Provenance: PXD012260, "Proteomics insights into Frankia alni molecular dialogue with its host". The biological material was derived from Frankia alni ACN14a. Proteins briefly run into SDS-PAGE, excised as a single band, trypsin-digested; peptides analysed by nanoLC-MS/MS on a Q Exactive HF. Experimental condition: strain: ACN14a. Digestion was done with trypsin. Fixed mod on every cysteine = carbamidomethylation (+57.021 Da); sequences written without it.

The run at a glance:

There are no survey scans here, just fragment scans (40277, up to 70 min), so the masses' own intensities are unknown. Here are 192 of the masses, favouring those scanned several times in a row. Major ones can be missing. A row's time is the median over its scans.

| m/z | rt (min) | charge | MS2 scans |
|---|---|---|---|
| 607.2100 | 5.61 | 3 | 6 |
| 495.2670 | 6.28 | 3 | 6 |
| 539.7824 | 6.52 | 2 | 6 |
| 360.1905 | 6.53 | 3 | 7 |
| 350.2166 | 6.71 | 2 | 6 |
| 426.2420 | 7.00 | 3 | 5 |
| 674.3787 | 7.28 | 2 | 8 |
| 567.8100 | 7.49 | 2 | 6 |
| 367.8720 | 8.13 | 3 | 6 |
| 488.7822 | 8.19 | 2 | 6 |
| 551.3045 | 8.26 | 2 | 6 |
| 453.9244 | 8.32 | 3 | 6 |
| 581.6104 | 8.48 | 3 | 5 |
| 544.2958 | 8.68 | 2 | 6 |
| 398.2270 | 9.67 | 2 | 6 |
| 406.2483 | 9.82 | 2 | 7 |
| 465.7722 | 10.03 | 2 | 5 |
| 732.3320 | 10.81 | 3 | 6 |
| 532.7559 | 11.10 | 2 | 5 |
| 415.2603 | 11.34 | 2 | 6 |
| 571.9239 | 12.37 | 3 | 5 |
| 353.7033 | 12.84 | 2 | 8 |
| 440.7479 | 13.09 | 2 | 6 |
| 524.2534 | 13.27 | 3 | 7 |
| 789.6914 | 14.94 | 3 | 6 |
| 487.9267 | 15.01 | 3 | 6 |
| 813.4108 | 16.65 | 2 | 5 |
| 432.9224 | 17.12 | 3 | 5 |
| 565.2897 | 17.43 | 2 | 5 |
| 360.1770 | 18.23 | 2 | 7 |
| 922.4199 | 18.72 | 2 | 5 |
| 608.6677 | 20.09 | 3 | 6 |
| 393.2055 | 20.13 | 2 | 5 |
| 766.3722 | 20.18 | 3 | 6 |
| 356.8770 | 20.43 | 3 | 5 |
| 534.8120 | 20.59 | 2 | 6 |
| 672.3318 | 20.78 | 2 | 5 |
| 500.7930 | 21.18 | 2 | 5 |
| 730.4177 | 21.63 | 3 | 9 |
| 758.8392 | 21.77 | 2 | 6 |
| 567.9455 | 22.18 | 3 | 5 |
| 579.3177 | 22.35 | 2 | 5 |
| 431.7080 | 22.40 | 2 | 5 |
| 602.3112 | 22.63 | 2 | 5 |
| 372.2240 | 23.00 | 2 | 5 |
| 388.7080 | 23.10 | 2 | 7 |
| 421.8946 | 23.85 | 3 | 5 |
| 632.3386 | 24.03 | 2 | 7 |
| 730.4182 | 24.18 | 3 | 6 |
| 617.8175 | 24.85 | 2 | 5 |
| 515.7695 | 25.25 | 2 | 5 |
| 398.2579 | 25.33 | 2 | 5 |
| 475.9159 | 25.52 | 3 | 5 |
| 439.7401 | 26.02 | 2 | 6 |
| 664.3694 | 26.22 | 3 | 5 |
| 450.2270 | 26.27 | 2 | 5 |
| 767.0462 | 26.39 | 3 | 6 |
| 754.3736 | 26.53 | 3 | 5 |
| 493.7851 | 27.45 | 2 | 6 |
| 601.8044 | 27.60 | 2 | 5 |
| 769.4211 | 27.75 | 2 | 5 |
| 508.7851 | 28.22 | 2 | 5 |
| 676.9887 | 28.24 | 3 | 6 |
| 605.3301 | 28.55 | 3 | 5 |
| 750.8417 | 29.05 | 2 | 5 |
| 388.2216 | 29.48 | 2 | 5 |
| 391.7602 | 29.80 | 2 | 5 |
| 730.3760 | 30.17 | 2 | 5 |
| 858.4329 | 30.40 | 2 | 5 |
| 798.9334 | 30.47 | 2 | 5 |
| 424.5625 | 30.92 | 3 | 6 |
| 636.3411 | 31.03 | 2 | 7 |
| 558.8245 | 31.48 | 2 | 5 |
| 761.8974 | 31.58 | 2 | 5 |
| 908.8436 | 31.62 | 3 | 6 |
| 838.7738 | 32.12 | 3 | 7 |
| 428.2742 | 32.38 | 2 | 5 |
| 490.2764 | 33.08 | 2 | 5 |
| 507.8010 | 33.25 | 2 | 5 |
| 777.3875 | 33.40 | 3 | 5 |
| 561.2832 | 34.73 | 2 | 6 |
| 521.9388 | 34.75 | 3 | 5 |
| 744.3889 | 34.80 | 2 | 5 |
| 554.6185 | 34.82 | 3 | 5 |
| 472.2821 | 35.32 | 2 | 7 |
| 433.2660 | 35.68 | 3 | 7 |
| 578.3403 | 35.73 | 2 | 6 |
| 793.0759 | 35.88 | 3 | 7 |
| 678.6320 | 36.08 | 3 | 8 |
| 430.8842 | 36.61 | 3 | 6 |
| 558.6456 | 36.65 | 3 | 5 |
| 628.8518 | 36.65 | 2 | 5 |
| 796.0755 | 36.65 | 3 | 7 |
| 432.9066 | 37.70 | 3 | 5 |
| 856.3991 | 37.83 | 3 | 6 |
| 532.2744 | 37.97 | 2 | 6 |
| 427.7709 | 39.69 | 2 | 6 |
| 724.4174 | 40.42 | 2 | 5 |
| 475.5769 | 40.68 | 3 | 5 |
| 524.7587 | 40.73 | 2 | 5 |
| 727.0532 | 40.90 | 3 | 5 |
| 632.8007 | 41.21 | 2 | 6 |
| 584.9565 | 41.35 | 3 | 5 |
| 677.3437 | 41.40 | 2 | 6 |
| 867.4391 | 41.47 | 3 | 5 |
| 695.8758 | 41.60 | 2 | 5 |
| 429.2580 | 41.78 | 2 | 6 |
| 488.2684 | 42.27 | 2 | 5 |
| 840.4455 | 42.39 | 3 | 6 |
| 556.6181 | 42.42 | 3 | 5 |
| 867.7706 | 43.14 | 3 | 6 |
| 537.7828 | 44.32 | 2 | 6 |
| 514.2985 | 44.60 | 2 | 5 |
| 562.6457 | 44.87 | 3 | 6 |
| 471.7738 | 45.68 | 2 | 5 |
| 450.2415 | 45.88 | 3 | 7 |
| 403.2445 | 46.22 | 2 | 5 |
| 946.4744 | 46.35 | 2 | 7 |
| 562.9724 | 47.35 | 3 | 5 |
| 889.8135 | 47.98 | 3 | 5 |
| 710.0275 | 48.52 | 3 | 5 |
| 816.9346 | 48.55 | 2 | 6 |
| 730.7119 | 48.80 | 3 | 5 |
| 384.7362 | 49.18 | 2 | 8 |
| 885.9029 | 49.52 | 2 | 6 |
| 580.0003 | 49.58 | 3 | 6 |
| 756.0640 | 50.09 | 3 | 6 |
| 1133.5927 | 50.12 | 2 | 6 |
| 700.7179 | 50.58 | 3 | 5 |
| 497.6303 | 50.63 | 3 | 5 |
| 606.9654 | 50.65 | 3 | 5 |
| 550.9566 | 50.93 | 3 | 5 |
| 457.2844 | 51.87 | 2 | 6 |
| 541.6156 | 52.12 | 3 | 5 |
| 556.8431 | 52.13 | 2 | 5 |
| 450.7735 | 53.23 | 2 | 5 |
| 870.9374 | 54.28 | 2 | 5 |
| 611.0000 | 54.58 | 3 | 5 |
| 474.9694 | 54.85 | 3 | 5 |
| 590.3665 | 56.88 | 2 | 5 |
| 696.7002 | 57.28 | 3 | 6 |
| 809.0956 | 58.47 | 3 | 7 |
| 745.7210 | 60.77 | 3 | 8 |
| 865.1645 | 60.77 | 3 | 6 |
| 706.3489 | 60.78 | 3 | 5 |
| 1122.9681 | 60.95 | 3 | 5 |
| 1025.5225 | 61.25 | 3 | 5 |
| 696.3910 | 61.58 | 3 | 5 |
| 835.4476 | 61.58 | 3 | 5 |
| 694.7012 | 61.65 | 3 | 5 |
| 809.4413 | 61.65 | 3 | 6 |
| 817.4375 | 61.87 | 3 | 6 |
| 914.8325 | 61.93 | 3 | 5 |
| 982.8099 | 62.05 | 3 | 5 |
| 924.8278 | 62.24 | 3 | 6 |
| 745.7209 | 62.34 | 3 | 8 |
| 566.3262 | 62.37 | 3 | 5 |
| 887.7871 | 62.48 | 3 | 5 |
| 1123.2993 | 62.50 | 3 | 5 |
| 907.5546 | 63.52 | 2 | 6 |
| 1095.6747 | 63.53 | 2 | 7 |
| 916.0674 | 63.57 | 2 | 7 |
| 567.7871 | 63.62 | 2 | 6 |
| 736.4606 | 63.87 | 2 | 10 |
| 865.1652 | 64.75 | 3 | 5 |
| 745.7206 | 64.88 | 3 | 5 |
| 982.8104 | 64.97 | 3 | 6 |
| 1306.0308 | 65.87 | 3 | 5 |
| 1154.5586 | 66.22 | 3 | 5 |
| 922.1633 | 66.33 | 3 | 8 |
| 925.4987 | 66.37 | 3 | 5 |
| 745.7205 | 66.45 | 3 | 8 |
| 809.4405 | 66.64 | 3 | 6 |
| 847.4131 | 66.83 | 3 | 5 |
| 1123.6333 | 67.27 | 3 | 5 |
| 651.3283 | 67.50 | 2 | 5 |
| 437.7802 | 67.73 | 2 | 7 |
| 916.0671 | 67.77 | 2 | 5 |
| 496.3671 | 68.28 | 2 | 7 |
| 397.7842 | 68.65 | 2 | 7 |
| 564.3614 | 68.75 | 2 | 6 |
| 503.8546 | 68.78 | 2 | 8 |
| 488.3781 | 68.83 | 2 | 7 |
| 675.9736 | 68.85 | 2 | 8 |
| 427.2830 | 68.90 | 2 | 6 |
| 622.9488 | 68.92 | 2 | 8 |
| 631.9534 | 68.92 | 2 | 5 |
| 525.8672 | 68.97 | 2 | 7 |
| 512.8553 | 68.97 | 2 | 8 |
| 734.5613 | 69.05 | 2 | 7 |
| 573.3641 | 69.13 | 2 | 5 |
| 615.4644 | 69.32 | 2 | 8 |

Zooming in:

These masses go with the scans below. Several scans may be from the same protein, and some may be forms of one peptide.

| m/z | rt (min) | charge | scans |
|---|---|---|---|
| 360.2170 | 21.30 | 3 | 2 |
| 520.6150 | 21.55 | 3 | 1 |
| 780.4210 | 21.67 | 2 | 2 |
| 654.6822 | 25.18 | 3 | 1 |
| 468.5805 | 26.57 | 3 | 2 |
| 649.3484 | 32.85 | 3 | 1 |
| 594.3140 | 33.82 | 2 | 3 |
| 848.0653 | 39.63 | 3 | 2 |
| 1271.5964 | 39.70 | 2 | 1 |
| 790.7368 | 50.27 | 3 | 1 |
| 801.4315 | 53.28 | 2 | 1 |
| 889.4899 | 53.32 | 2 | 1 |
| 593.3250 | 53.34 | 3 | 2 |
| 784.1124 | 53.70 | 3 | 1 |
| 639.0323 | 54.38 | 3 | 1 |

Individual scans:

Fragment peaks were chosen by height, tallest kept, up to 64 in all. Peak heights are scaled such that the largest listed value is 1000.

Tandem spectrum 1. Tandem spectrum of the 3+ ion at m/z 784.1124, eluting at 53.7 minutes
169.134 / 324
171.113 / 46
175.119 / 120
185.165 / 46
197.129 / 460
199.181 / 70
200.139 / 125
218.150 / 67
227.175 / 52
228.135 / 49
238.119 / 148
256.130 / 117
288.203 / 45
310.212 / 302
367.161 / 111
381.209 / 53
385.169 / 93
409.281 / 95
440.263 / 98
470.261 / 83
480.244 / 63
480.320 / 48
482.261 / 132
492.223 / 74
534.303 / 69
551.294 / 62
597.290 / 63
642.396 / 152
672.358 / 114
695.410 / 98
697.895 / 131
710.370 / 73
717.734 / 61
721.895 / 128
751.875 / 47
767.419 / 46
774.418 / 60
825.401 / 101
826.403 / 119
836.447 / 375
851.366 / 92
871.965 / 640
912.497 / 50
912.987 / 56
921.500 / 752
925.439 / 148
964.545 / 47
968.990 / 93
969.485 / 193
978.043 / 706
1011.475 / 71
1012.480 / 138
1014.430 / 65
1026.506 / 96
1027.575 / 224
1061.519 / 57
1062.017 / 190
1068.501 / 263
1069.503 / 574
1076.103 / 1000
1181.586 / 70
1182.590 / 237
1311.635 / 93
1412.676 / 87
Candidate: AKPVIVATQVLESMVSAPRPTR [0.90]
Protein: Pyruvate kinase (pykA, Q0RH54)
Ion assignments:
y_1	175.12
y_10^2+	551.29
y_12^2+	672.36
y_13^2+	721.90
y_15^2+	836.45
y_16^2+	871.97
y_17^2+	921.50
y_18^2+	978.04
y_19^2+	1027.58
y_20^2+	1076.10
y_20^3+	717.73
b_2	200.14
y_7-NH3	767.42
y_17-H2O^2+	912.50
y_17-NH3^2+	912.99
int PV-CO	169.13
int VA	171.11
int PV	197.13
int QV	228.14
int PVI	310.21
int PVIV	409.28
int QVLE	470.26
int PVIVA	480.32
Another precursor seems to contribute: GPTELGWDLDTYAK (2+, m/z 783.38): y_2 218.15, b_3 256.13, b_4 385.17, y_4 482.26, y_5 597.29, y_6 710.37, y_7 825.40, y_8 1011.48, y_9 1068.50, y_10 1181.59

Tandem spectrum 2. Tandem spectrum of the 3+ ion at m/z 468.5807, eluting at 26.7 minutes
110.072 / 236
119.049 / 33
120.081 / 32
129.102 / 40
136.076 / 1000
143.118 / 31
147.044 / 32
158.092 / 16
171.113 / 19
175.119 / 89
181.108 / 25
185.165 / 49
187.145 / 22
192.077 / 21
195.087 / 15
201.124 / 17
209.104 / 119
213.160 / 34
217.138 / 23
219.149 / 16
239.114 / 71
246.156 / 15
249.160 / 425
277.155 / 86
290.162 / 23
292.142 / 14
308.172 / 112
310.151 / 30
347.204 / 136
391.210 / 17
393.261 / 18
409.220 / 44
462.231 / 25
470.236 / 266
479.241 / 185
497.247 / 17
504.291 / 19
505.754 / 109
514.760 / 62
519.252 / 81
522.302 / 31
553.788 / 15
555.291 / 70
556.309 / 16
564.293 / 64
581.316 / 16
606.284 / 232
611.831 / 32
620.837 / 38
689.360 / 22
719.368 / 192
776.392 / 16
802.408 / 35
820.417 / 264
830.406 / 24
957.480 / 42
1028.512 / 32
Candidate: YLVAHTLSGDTAR [0.99]
Protein: Pyruvate kinase (pykA, Q0RH54)
Ion assignments:
y_1	175.12
y_2	246.16
y_3	347.20
y_4	462.23
y_5	519.25
y_6	606.28
y_7	719.37
y_8	820.42
y_9	957.48
y_9^2+	479.24
y_10	1028.51
y_10^2+	514.76
y_11^2+	564.29
y_12^2+	620.84
b_2	277.16
y_1-NH3	158.09
y_8-H2O	802.41
y_9-H2O^2+	470.24
y_10-H2O^2+	505.75
y_11-H2O^2+	555.29
y_12-H2O^2+	611.83
a_2	249.16
int VA-CO	143.12
int VA	171.11
int AH-CO	181.11
int LV-CO	185.17
int LS	201.12
int AH	209.10
int LV	213.16
int HT	239.11
int AHT-H2O	292.14
int VAH	308.17
int AHT	310.15
int VAHT	409.22
imm H	110.07
imm Y	136.08

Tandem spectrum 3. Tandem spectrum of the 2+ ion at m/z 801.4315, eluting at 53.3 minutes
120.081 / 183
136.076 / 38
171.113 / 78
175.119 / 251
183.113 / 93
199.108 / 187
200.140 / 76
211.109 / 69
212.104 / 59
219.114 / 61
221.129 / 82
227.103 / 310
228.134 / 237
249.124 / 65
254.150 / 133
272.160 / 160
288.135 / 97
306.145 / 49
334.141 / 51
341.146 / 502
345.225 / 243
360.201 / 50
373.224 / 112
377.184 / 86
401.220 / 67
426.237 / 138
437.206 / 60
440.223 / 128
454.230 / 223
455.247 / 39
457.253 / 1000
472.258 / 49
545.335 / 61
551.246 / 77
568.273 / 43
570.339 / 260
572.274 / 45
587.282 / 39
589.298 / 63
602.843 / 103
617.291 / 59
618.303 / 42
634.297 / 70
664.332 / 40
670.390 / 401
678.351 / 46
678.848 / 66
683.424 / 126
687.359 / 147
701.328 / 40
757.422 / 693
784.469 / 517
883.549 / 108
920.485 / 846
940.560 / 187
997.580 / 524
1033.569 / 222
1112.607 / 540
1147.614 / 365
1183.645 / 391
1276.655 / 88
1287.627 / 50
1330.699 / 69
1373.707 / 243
Candidate: LGTFADGGVTLLPGQR [0.90]
Protein: Pyruvate kinase (pykA, Q0RH54)
Ion assignments:
y_1	175.12
y_3	360.20
y_4	457.25
y_5	570.34
y_6	683.42
y_7	784.47
y_9	940.56
y_10	997.58
y_11	1112.61
y_12	1183.65
b_2	171.11
b_3	272.16
y_4-NH3	440.22
b_3-H2O	254.15
b_4-H2O	401.22
b_5-H2O	472.26
b_6-H2O	587.28
b_8-H2O	701.33
int FA	219.11
int TF-CO	221.13
int TF	249.12
int GTF-H2O	288.14
int GTF	306.15
int FAD	334.14
int GTFA	377.18
imm F	120.08
Another precursor seems to contribute: INPENLYSPLDAVR (2+, m/z 800.92): b_2 228.13, y_3 345.23, b_4 454.23, b_5 568.27, y_6 670.39, y_7 757.42, y_8 920.49, y_9 1033.57, y_10 1147.61, y_11 1276.66, y_12 1373.71

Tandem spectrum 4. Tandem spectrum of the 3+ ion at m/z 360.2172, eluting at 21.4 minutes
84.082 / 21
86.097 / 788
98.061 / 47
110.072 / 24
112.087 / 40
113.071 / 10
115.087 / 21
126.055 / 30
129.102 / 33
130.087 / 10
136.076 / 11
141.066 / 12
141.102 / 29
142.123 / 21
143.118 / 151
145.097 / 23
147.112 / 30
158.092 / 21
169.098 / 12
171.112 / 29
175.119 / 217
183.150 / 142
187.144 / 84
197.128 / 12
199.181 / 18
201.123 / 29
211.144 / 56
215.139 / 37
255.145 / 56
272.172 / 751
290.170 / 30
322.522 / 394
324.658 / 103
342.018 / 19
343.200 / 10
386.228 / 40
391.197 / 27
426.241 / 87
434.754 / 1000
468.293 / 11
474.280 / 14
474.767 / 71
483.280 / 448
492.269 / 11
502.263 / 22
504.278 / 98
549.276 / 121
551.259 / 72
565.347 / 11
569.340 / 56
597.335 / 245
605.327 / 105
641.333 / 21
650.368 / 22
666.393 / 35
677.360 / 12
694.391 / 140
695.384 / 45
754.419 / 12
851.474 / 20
Candidate: IPPLRTEPR [0.99]
Protein: Pyruvate kinase (pykA, Q0RH54)
Ion assignments:
y_1	175.12
y_2	272.17
y_4	502.26
y_6^2+	386.23
y_7^2+	434.75
y_7^3+	290.17
y_8^2+	483.28
y_8^3+	322.52
b_2	211.14
y_1-NH3	158.09
y_2-NH3	255.15
y_5-NH3	641.33
y_6-NH3	754.42
y_7-NH3	851.47
y_7-NH3^2+	426.24
y_8-H2O^2+	474.28
y_8-NH3^2+	474.77
a_2	183.15
int PLRT	468.29
int PPLRT	565.35
int PLRTE	597.34
int PPLRTE	694.39
imm L/I	86.10
imm R-NH3	112.09

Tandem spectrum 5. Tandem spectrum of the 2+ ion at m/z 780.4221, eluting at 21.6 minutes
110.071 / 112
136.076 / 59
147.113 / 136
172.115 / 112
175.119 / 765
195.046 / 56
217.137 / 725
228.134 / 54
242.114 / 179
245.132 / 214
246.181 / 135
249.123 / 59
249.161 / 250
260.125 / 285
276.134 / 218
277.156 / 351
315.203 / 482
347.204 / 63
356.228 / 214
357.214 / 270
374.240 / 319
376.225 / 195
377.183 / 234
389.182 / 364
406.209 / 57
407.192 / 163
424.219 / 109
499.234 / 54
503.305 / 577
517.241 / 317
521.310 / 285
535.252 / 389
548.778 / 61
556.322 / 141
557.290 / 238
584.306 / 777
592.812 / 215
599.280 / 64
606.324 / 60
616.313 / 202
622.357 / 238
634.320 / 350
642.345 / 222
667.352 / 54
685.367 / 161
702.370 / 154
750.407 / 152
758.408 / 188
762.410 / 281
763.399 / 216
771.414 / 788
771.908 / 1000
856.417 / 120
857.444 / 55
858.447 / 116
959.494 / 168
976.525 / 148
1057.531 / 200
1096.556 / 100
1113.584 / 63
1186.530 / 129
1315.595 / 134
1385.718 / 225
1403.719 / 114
Relative to scan 2, the neutral mass is about 156.11 Da heavier. The peaks in common include that scan's b_2 and y_1. Moved by the same mass, divided by the ion's charge: that scan's y_3 to 503.31 (y_4 here), y_8 to 976.53 (y_9 here), y_9 to 1113.58 (y_10 here), y_9^2+ to 557.29 (y_10^2+ here), y_10^2+ to 592.81 (y_11^2+ here).
Candidate: YLVAHTLSGDTARR [0.99]
Protein: Pyruvate kinase (pykA, Q0RH54)
Ion assignments:
y_1	175.12
y_4	503.31
y_9	976.53
y_10	1113.58
y_10^2+	557.29
y_11^2+	592.81
y_12^2+	642.35
b_2	277.16
b_3	376.23
b_6	685.37
b_10	1057.53
b_13	1385.72
y_8-NH3	858.45
y_9-NH3	959.49
y_10-NH3	1096.56
y_10-NH3^2+	548.78
b_6-H2O	667.35
a_2	249.16
parent-H2O^2+	771.41
parent-NH3^2+	771.91
imm H	110.07
imm Y	136.08
Another precursor seems to contribute: MIETDNGSQPGDPAK (2+, m/z 780.35): y_1 147.11, b_2 245.13, y_3 315.20, y_6 584.31, y_9 856.42, y_12 1186.53

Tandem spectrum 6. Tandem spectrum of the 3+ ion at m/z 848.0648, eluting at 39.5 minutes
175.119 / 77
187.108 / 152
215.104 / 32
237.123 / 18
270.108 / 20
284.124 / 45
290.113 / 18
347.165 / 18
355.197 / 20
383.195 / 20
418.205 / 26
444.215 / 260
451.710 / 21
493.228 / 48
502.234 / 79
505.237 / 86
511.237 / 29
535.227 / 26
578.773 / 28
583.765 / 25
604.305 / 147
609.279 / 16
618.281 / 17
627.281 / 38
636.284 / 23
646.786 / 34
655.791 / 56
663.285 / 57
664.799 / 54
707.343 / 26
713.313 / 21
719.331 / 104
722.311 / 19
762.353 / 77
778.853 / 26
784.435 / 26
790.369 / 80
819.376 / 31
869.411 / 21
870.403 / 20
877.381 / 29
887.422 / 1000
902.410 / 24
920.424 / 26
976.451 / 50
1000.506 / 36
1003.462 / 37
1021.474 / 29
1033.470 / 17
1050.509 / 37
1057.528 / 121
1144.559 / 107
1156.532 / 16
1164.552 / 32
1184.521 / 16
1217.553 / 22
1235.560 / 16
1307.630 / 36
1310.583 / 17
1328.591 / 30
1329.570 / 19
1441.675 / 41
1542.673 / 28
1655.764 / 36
Candidate: DVPGDQHQVGTTYSGLPADVSAGDR [0.99]
Protein: Pyruvate kinase (pykA, Q0RH54)
Ion assignments:
y_1	175.12
y_3	347.17
y_4	418.21
y_5	505.24
y_6	604.31
y_7	719.33
y_8	790.37
y_9	887.42
y_9^2+	444.22
y_10	1000.51
y_11	1057.53
y_12	1144.56
y_13	1307.63
y_23^2+	1164.55
b_2	215.10
b_8	877.38
b_9	976.45
b_10	1033.47
b_12	1235.56
b_12^2+	618.28
b_15	1542.67
b_16	1655.76
y_9-H2O	869.41
y_9-NH3	870.40
y_20-NH3^2+	1021.47
b_12-H2O	1217.55
b_12-H2O^2+	609.28
b_16-H2O^2+	819.38
a_2	187.11
int PGD	270.11
int PAD	284.12
int SGLP	355.20
int PADV	383.20
int PGDQH	535.23
int PGDQHQ	663.29

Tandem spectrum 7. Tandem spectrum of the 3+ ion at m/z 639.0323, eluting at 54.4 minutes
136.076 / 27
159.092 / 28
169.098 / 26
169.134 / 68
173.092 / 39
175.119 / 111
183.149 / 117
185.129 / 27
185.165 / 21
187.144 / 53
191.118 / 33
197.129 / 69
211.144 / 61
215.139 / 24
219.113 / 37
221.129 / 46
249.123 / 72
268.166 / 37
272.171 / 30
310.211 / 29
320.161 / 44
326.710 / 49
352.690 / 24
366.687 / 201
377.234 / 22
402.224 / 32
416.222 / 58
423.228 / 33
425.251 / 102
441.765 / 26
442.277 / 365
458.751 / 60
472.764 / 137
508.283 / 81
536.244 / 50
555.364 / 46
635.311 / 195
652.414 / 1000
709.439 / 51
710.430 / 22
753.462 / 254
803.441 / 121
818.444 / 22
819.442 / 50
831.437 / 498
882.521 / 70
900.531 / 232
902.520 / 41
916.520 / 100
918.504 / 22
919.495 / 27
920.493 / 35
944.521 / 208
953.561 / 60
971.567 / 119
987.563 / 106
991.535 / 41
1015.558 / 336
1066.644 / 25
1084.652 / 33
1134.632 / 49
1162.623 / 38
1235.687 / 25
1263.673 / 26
Candidate: YRSEVPVLAFTPIPAVR [0.99]
Protein: Pyruvate kinase (pykA, Q0RH54)
Ion assignments:
y_1	175.12
y_4	442.28
y_5	555.36
y_6	652.41
y_6^2+	326.71
y_7	753.46
y_7^2+	377.23
y_8	900.53
y_9	971.57
y_10	1084.65
b_4	536.24
b_5	635.31
b_6^2+	366.69
b_7	831.44
b_7^2+	416.22
b_8	944.52
b_8^2+	472.76
b_9	1015.56
b_9^2+	508.28
b_10	1162.62
b_11	1263.67
y_4-NH3	425.25
y_8-H2O	882.52
y_8-H2O^2+	441.77
y_9-H2O	953.56
y_10-H2O	1066.64
a_7	803.44
a_8	916.52
a_9	987.56
a_10	1134.63
int PA	169.10
int VP-CO	169.13
int PI-CO	183.15
int LA	185.13
int AF-CO	191.12
int VP	197.13
int PI	211.14
int AF	219.11
int FT-CO	221.13
int FT	249.12
int PAV	268.17
int PVL	310.21
int AFT	320.16
imm Y	136.08

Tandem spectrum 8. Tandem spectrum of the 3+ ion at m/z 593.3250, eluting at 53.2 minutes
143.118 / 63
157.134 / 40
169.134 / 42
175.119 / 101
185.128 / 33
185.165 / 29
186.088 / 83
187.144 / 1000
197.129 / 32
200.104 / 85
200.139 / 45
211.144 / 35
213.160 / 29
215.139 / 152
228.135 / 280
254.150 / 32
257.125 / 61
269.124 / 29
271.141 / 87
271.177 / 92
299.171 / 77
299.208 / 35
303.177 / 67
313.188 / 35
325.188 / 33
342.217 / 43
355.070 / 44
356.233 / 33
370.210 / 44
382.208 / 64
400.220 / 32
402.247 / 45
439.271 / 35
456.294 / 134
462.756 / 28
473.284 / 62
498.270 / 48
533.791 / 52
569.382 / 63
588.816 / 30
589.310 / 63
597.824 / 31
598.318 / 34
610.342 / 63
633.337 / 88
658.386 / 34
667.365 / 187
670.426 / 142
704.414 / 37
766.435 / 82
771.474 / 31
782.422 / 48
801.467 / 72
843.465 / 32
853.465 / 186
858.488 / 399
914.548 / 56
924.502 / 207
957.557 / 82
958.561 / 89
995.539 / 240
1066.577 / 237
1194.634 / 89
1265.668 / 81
Candidate: TLGGAIAQAAASVGHAVGAR [0.99]
Protein: Pyruvate kinase (pykA, Q0RH54)
Ion assignments:
y_1	175.12
y_3	303.18
y_4	402.25
y_5	473.28
y_6	610.34
y_7	667.37
y_8	766.44
y_9	853.47
y_10	924.50
y_10^2+	462.76
y_11	995.54
y_11^2+	498.27
y_12	1066.58
y_12^2+	533.79
y_13	1194.63
y_13^2+	597.82
y_14	1265.67
y_14^2+	633.34
y_18^2+	782.42
b_2	215.14
b_5	400.22
y_13-H2O^2+	588.82
y_13-NH3^2+	589.31
b_2-H2O	197.13
b_3-H2O	254.15
b_5-H2O	382.21
a_2	187.14
int AI-CO	157.13
int AI	185.13
int GGA	186.09
int AQ	200.10
int LGG	228.14
int AQA	271.14
int LGGA	299.17
int IAQ	313.19

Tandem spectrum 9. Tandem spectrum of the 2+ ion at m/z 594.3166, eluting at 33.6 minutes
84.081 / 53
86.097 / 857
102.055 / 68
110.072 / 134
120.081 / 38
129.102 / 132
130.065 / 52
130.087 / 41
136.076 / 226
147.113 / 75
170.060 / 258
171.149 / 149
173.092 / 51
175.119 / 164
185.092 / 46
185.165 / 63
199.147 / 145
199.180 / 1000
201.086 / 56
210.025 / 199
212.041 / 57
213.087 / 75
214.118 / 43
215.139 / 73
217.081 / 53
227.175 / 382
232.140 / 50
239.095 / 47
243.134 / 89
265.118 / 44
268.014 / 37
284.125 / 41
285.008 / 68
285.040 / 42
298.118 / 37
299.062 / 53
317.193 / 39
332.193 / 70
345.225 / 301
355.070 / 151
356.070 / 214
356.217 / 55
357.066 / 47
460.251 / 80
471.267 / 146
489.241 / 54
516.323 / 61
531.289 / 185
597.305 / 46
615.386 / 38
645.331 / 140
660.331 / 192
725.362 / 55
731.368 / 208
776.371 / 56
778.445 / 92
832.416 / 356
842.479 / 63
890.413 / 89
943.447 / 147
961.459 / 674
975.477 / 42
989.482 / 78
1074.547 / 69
Candidate: IIETAEADLGR [0.99]
Protein: Pyruvate kinase (pykA, Q0RH54)
Ion assignments:
y_1	175.12
y_2	232.14
y_3	345.23
y_4	460.25
y_5	531.29
y_6	660.33
y_7	731.37
y_8	832.42
y_9	961.46
y_10	1074.55
b_2	227.18
b_3	356.22
y_9-H2O	943.45
a_2	199.18
int TA	173.09
int AE	201.09
int IE-CO	215.14
int IE	243.13
imm L/I	86.10
imm E	102.06
Another precursor seems to contribute: VVVNMGVGDAAR (2+, m/z 594.31): y_3 317.19, y_5 489.24, y_7 645.33, y_8 776.37, y_9 890.41, y_10 989.48

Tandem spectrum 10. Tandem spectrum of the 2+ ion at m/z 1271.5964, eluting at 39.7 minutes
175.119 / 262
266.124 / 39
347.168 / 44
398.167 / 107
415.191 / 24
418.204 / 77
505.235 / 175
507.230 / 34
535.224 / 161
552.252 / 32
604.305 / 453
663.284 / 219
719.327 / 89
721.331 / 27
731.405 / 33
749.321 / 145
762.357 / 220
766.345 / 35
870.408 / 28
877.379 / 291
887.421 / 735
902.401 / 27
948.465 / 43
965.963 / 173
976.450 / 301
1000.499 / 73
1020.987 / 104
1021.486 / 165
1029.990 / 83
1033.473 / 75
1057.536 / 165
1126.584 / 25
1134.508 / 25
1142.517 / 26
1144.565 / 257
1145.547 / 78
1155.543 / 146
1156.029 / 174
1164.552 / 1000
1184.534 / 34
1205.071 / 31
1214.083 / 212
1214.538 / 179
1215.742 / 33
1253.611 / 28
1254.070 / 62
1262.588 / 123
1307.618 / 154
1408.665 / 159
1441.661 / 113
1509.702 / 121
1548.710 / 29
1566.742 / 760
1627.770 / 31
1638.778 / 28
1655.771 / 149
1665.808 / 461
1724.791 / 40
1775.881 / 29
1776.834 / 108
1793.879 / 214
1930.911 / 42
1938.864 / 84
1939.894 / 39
The same neutral mass as scan 6, in a different charge state and at about the same time. The peaks in common include scan 6's y_6, y_7, y_9, y_10, y_11, y_12, y_13 and y_23^2+.
Candidate: DVPGDQHQVGTTYSGLPADVSAGDR [0.99]
Protein: Pyruvate kinase (pykA, Q0RH54)
Ion assignments:
y_1	175.12
y_3	347.17
y_4	418.20
y_5	505.24
y_6	604.31
y_7	719.33
y_9	887.42
y_10	1000.50
y_11	1057.54
y_12	1144.57
y_13	1307.62
y_14	1408.67
y_15	1509.70
y_16	1566.74
y_17	1665.81
y_18	1793.88
y_19	1930.91
y_19^2+	965.96
y_20^2+	1029.99
y_23^2+	1164.55
y_24^2+	1214.08
b_7	749.32
b_8	877.38
b_9	976.45
b_10	1033.47
b_11	1134.51
b_16	1655.77
b_19	1938.86
b_24^2+	1184.53
y_9-NH3	870.41
y_16-H2O	1548.71
y_18-H2O	1775.88
y_18-NH3	1776.83
y_20-H2O^2+	1020.99
y_20-NH3^2+	1021.49
y_23-H2O^2+	1155.54
y_23-NH3^2+	1156.03
y_24-H2O^2+	1205.07
a_7	721.33
a_16	1627.77
parent-H2O^2+	1262.59
int QH	266.12
int PGDQ	398.17
int PGDQH	535.22
int PGDQHQ	663.28

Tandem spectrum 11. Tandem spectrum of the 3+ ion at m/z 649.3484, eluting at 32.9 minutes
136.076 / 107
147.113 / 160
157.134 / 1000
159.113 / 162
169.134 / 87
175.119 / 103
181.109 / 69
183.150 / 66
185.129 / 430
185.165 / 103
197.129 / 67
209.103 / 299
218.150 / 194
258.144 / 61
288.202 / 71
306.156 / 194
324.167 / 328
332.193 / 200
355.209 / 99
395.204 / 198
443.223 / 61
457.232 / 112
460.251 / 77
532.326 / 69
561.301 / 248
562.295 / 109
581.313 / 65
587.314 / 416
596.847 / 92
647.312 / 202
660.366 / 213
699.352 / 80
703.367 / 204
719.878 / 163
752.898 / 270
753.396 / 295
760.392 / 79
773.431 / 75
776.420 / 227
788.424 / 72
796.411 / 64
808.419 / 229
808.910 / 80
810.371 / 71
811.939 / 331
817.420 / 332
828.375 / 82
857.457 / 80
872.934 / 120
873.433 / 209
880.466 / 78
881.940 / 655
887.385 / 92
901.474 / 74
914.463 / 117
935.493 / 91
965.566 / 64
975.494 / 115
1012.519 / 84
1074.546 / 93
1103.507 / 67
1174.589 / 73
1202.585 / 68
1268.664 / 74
Candidate: SVHAIMDEVGTRVPVHAK [0.99]
Protein: Pyruvate kinase (pykA, Q0RH54)
Ion assignments:
y_1	147.11
y_2	218.15
y_3	355.21
y_10^2+	532.33
y_11^2+	596.85
y_13^2+	719.88
y_14^2+	776.42
y_15^2+	811.94
y_16^2+	880.47
y_16^3+	587.31
b_3	324.17
b_4	395.20
b_15^2+	796.41
b_3-H2O	306.16
a_2	159.11
int VGT	258.14
Another precursor seems to contribute: ALEEGQRVEFQVTQGQK (3+, m/z 649.67): b_2 185.13, y_3 332.19, y_4 460.25, y_5 561.30, y_6 660.37, y_7 788.42, y_8 935.49

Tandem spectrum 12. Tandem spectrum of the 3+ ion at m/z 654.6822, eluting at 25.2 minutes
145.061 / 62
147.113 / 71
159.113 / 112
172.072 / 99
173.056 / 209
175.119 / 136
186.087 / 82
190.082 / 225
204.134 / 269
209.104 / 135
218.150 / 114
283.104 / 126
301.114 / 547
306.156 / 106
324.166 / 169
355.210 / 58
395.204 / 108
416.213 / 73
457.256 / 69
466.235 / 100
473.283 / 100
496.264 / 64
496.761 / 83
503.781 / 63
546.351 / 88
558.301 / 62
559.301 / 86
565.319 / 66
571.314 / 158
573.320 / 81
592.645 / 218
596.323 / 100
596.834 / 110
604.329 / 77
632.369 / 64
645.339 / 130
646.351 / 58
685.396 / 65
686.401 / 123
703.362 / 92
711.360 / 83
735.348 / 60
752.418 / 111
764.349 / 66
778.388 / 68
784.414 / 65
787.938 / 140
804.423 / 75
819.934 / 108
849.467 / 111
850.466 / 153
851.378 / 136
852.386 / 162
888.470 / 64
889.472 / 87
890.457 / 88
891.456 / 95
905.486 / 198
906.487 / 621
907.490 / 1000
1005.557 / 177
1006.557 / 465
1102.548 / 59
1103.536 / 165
Against scan 11, the neutral mass is about 16.00 Da heavier. Recurring here: that scan's b_3, b_4, y_1, y_2, y_3 and y_11^2+. Moved by the same mass, divided by the ion's charge: scan 11's b_15^2+ to 804.42, y_14^2+ to 784.41, y_15^2+ to 819.93, y_16^2+ to 888.47, y_16^3+ to 592.65.
Candidate: SVHAIM[Oxidation]DEVGTRVPVHAK [0.90]
Protein: Pyruvate kinase (pykA, Q0RH54)
Ion assignments:
y_1	147.11
y_2	218.15
y_3	355.21
y_11^2+	596.83
y_14^2+	784.41
y_15^2+	819.93
y_16^2+	888.47
y_16^3+	592.65
b_3	324.17
b_4	395.20
b_15^2+	804.42
y_14-CH4SO^2+	752.42
y_15-CH4SO^2+	787.94
b_3-H2O	306.16
a_2	159.11

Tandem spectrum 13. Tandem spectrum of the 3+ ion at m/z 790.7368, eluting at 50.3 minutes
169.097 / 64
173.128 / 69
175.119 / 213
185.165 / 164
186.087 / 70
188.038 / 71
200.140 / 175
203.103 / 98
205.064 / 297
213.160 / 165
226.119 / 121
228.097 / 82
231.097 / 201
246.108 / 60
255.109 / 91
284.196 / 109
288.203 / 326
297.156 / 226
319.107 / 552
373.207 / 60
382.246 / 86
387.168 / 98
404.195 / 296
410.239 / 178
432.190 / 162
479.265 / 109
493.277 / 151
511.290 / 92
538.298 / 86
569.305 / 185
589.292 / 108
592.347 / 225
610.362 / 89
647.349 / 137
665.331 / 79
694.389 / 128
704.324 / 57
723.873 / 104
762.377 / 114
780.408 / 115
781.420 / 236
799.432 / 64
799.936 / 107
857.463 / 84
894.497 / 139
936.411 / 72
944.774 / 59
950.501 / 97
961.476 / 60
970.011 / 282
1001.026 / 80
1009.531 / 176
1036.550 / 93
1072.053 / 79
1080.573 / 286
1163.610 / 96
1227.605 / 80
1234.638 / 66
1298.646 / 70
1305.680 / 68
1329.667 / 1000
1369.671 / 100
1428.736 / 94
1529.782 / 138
Candidate: GM[Oxidation]NIPGAALTVPALSEKDADDLR [0.99]
Protein: Pyruvate kinase (pykA, Q0RH54)
Ion assignments:
y_1	175.12
y_2	288.20
y_5	589.29
y_6	704.32
y_12	1329.67
y_12^2+	665.33
y_13	1428.74
y_14	1529.78
y_16^2+	857.46
y_19^2+	970.01
b_2	205.06
b_3	319.11
b_4	432.19
b_3-CH4SO	255.11
b_14-NH3	1305.68
a_4	404.20
int PGA	226.12
int PGAA	297.16
int PGAAL	410.24
int PGAALT	511.29
Another precursor seems to contribute: LVAAM[Oxidation]ADLSGVSYLR (2+, m/z 791.42): b_2 213.16, b_3 284.20, y_4 538.30, y_6 694.39, y_7 781.42, y_9 1009.53, y_10 1080.57, y_11 1227.61, y_12 1298.65, y_13 1369.67

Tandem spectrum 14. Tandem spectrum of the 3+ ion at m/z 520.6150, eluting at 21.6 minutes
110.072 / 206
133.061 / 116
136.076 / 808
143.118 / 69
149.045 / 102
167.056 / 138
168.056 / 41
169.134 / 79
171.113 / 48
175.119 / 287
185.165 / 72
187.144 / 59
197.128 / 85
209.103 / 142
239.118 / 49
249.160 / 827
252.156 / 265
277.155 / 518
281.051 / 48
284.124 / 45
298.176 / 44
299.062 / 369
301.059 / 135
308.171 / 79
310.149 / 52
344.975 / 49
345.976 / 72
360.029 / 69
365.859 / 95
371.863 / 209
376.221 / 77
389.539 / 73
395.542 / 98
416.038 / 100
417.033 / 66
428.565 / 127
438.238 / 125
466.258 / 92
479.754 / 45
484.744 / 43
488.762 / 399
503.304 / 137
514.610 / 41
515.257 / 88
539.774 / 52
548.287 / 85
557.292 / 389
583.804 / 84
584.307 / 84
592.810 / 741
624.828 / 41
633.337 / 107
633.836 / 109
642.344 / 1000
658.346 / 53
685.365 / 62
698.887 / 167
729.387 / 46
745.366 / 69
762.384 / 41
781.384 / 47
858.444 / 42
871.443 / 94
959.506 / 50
Same neutral mass as scan 5, in a different charge state and at about the same time. The peaks in common include scan 5's b_2, b_3, b_6, y_1, y_4, y_10^2+, y_11^2+ and y_12^2+.
Candidate: YLVAHTLSGDTARR [0.99]
Protein: Pyruvate kinase (pykA, Q0RH54)
Ion assignments:
y_1	175.12
y_4	503.30
y_4^2+	252.16
y_7	762.38
y_8^2+	438.24
y_9^2+	488.76
y_10^2+	557.29
y_11^2+	592.81
y_11^3+	395.54
y_12^2+	642.34
y_12^3+	428.57
y_13^2+	698.89
y_13^3+	466.26
b_2	277.16
b_3	376.22
b_6	685.37
y_7-NH3	745.37
y_8-NH3	858.44
y_9-H2O^2+	479.75
y_10-H2O^2+	548.29
y_11-H2O^2+	583.80
y_12-H2O^2+	633.34
y_12-NH3^2+	633.84
a_2	249.16
parent-H2O^3+	514.61
int VA-CO	143.12
int VA	171.11
int AH	209.10
int VAH	308.17
int AHT	310.15
imm H	110.07
imm Y	136.08
y_11-H2O^2+ iso1	584.31

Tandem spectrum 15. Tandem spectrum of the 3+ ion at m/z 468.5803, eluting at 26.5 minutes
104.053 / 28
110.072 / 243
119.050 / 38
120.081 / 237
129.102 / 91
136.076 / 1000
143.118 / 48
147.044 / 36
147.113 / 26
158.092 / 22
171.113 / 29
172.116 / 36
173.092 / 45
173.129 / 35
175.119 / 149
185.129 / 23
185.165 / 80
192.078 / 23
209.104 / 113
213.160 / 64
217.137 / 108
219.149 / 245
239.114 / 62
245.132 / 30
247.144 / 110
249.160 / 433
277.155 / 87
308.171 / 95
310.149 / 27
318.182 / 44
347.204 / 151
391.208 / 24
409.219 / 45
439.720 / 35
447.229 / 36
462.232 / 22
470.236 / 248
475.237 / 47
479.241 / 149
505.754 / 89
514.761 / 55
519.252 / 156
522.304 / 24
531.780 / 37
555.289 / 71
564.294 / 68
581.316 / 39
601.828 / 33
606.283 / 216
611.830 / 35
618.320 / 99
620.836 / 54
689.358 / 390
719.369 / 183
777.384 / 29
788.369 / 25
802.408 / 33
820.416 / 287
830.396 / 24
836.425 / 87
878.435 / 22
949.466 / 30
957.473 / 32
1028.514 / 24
The same precursor as scan 2 and at about the same time. The peaks in common include scan 2's y_7, y_8, y_9, y_9^2+, y_10, y_10^2+, y_11^2+ and y_12^2+.
Candidate: YLVAHTLSGDTAR [0.99]
Protein: Pyruvate kinase (pykA, Q0RH54)
Ion assignments:
y_1	175.12
y_3	347.20
y_4	462.23
y_5	519.25
y_6	606.28
y_7	719.37
y_8	820.42
y_9	957.47
y_9^2+	479.24
y_10	1028.51
y_10^2+	514.76
y_11^2+	564.29
y_12^2+	620.84
b_2	277.16
y_1-NH3	158.09
y_8-H2O	802.41
y_9-H2O^2+	470.24
y_10-H2O^2+	505.75
y_11-H2O^2+	555.29
y_12-H2O^2+	611.83
a_2	249.16
int VA-CO	143.12
int VA	171.11
int TA	173.09
int LV-CO	185.17
int AH	209.10
int LV	213.16
int HT	239.11
int VAH	308.17
int AHT	310.15
int VAHT	409.22
imm H	110.07
imm Y	136.08
Another precursor seems to contribute: VFAVNTER (2+, m/z 468.25): b_2 247.14, b_3 318.18, y_5 618.32, y_6 689.36, y_7 836.43

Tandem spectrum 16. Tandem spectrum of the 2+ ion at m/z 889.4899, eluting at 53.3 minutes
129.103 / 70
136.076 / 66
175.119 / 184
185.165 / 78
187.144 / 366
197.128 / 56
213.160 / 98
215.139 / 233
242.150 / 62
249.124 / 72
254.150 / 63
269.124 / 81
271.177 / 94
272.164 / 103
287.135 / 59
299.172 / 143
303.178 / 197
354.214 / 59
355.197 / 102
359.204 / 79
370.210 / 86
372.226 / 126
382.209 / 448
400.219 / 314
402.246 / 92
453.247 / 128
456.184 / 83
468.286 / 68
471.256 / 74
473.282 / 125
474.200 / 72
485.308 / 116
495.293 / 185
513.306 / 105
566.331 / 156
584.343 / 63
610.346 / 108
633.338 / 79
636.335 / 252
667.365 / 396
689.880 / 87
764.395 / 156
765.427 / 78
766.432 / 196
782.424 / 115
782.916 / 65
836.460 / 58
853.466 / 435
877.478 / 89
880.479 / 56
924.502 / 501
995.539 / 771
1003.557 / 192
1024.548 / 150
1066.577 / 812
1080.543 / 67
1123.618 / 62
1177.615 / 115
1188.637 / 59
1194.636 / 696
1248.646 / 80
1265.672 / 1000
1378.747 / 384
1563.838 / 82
The same neutral mass as scan 8, at another charge and at about the same time. Shared peaks include scan 8's y_9, y_10, y_11, y_12, y_13, y_14, y_14^2+ and y_18^2+.
Candidate: TLGGAIAQAAASVGHAVGAR [0.99]
Protein: Pyruvate kinase (pykA, Q0RH54)
Ion assignments:
y_1	175.12
y_3	303.18
y_4	402.25
y_5	473.28
y_6	610.35
y_7	667.37
y_8	766.43
y_9	853.47
y_10	924.50
y_11	995.54
y_12	1066.58
y_13	1194.64
y_14	1265.67
y_14^2+	633.34
y_15	1378.75
y_15^2+	689.88
y_18	1563.84
y_18^2+	782.42
b_2	215.14
b_3	272.16
b_5	400.22
b_6	513.31
b_7	584.34
y_13-NH3	1177.62
y_14-NH3	1248.65
b_2-H2O	197.13
b_3-H2O	254.15
b_5-H2O	382.21
b_6-H2O	495.29
b_7-H2O	566.33
b_9-H2O	765.43
b_10-H2O	836.46
a_2	187.14
a_5	372.23
a_6	485.31
parent-H2O^2+	880.48
int GAI	242.15
int LGGA	299.17
Another precursor seems to contribute: TLGEPSAVFLGAPGTYAK (2+, m/z 889.97): y_6 636.34, y_8 764.40, y_9 877.48, y_10 1024.55, y_11 1123.62

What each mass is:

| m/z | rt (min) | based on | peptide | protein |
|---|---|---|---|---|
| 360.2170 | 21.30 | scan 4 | IPPLRTEPR | pykA |
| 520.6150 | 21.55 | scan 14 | YLVAHTLSGDTARR | pykA |
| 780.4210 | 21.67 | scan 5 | YLVAHTLSGDTARR | pykA |
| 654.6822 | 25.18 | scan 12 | SVHAIM[Oxidation]DEVGTRVPVHAK | pykA |
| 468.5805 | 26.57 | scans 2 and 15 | YLVAHTLSGDTAR | pykA |
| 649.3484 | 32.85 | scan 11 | SVHAIMDEVGTRVPVHAK | pykA |
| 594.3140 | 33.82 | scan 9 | IIETAEADLGR | pykA |
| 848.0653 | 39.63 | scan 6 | DVPGDQHQVGTTYSGLPADVSAGDR | pykA |
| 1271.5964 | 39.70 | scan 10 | DVPGDQHQVGTTYSGLPADVSAGDR | pykA |
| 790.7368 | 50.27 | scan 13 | GM[Oxidation]NIPGAALTVPALSEKDADDLR | pykA |
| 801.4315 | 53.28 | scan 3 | LGTFADGGVTLLPGQR | pykA |
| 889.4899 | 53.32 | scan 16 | TLGGAIAQAAASVGHAVGAR | pykA |
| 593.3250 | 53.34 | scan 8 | TLGGAIAQAAASVGHAVGAR | pykA |
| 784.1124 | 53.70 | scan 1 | AKPVIVATQVLESMVSAPRPTR | pykA |
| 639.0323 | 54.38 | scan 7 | YRSEVPVLAFTPIPAVR | pykA |

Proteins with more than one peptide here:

- Scans 1, 2, 3, 4, 5, 6, 7, 8, 9, 10, 11, 12, 13, 14, 15 and 16: 11 peptides of Pyruvate kinase (pykA, Q0RH54). These scans cover residues 77-92, 99-123, 158-180, 203-220, 271-292, 331-384 and 388-404 of its 473 residues.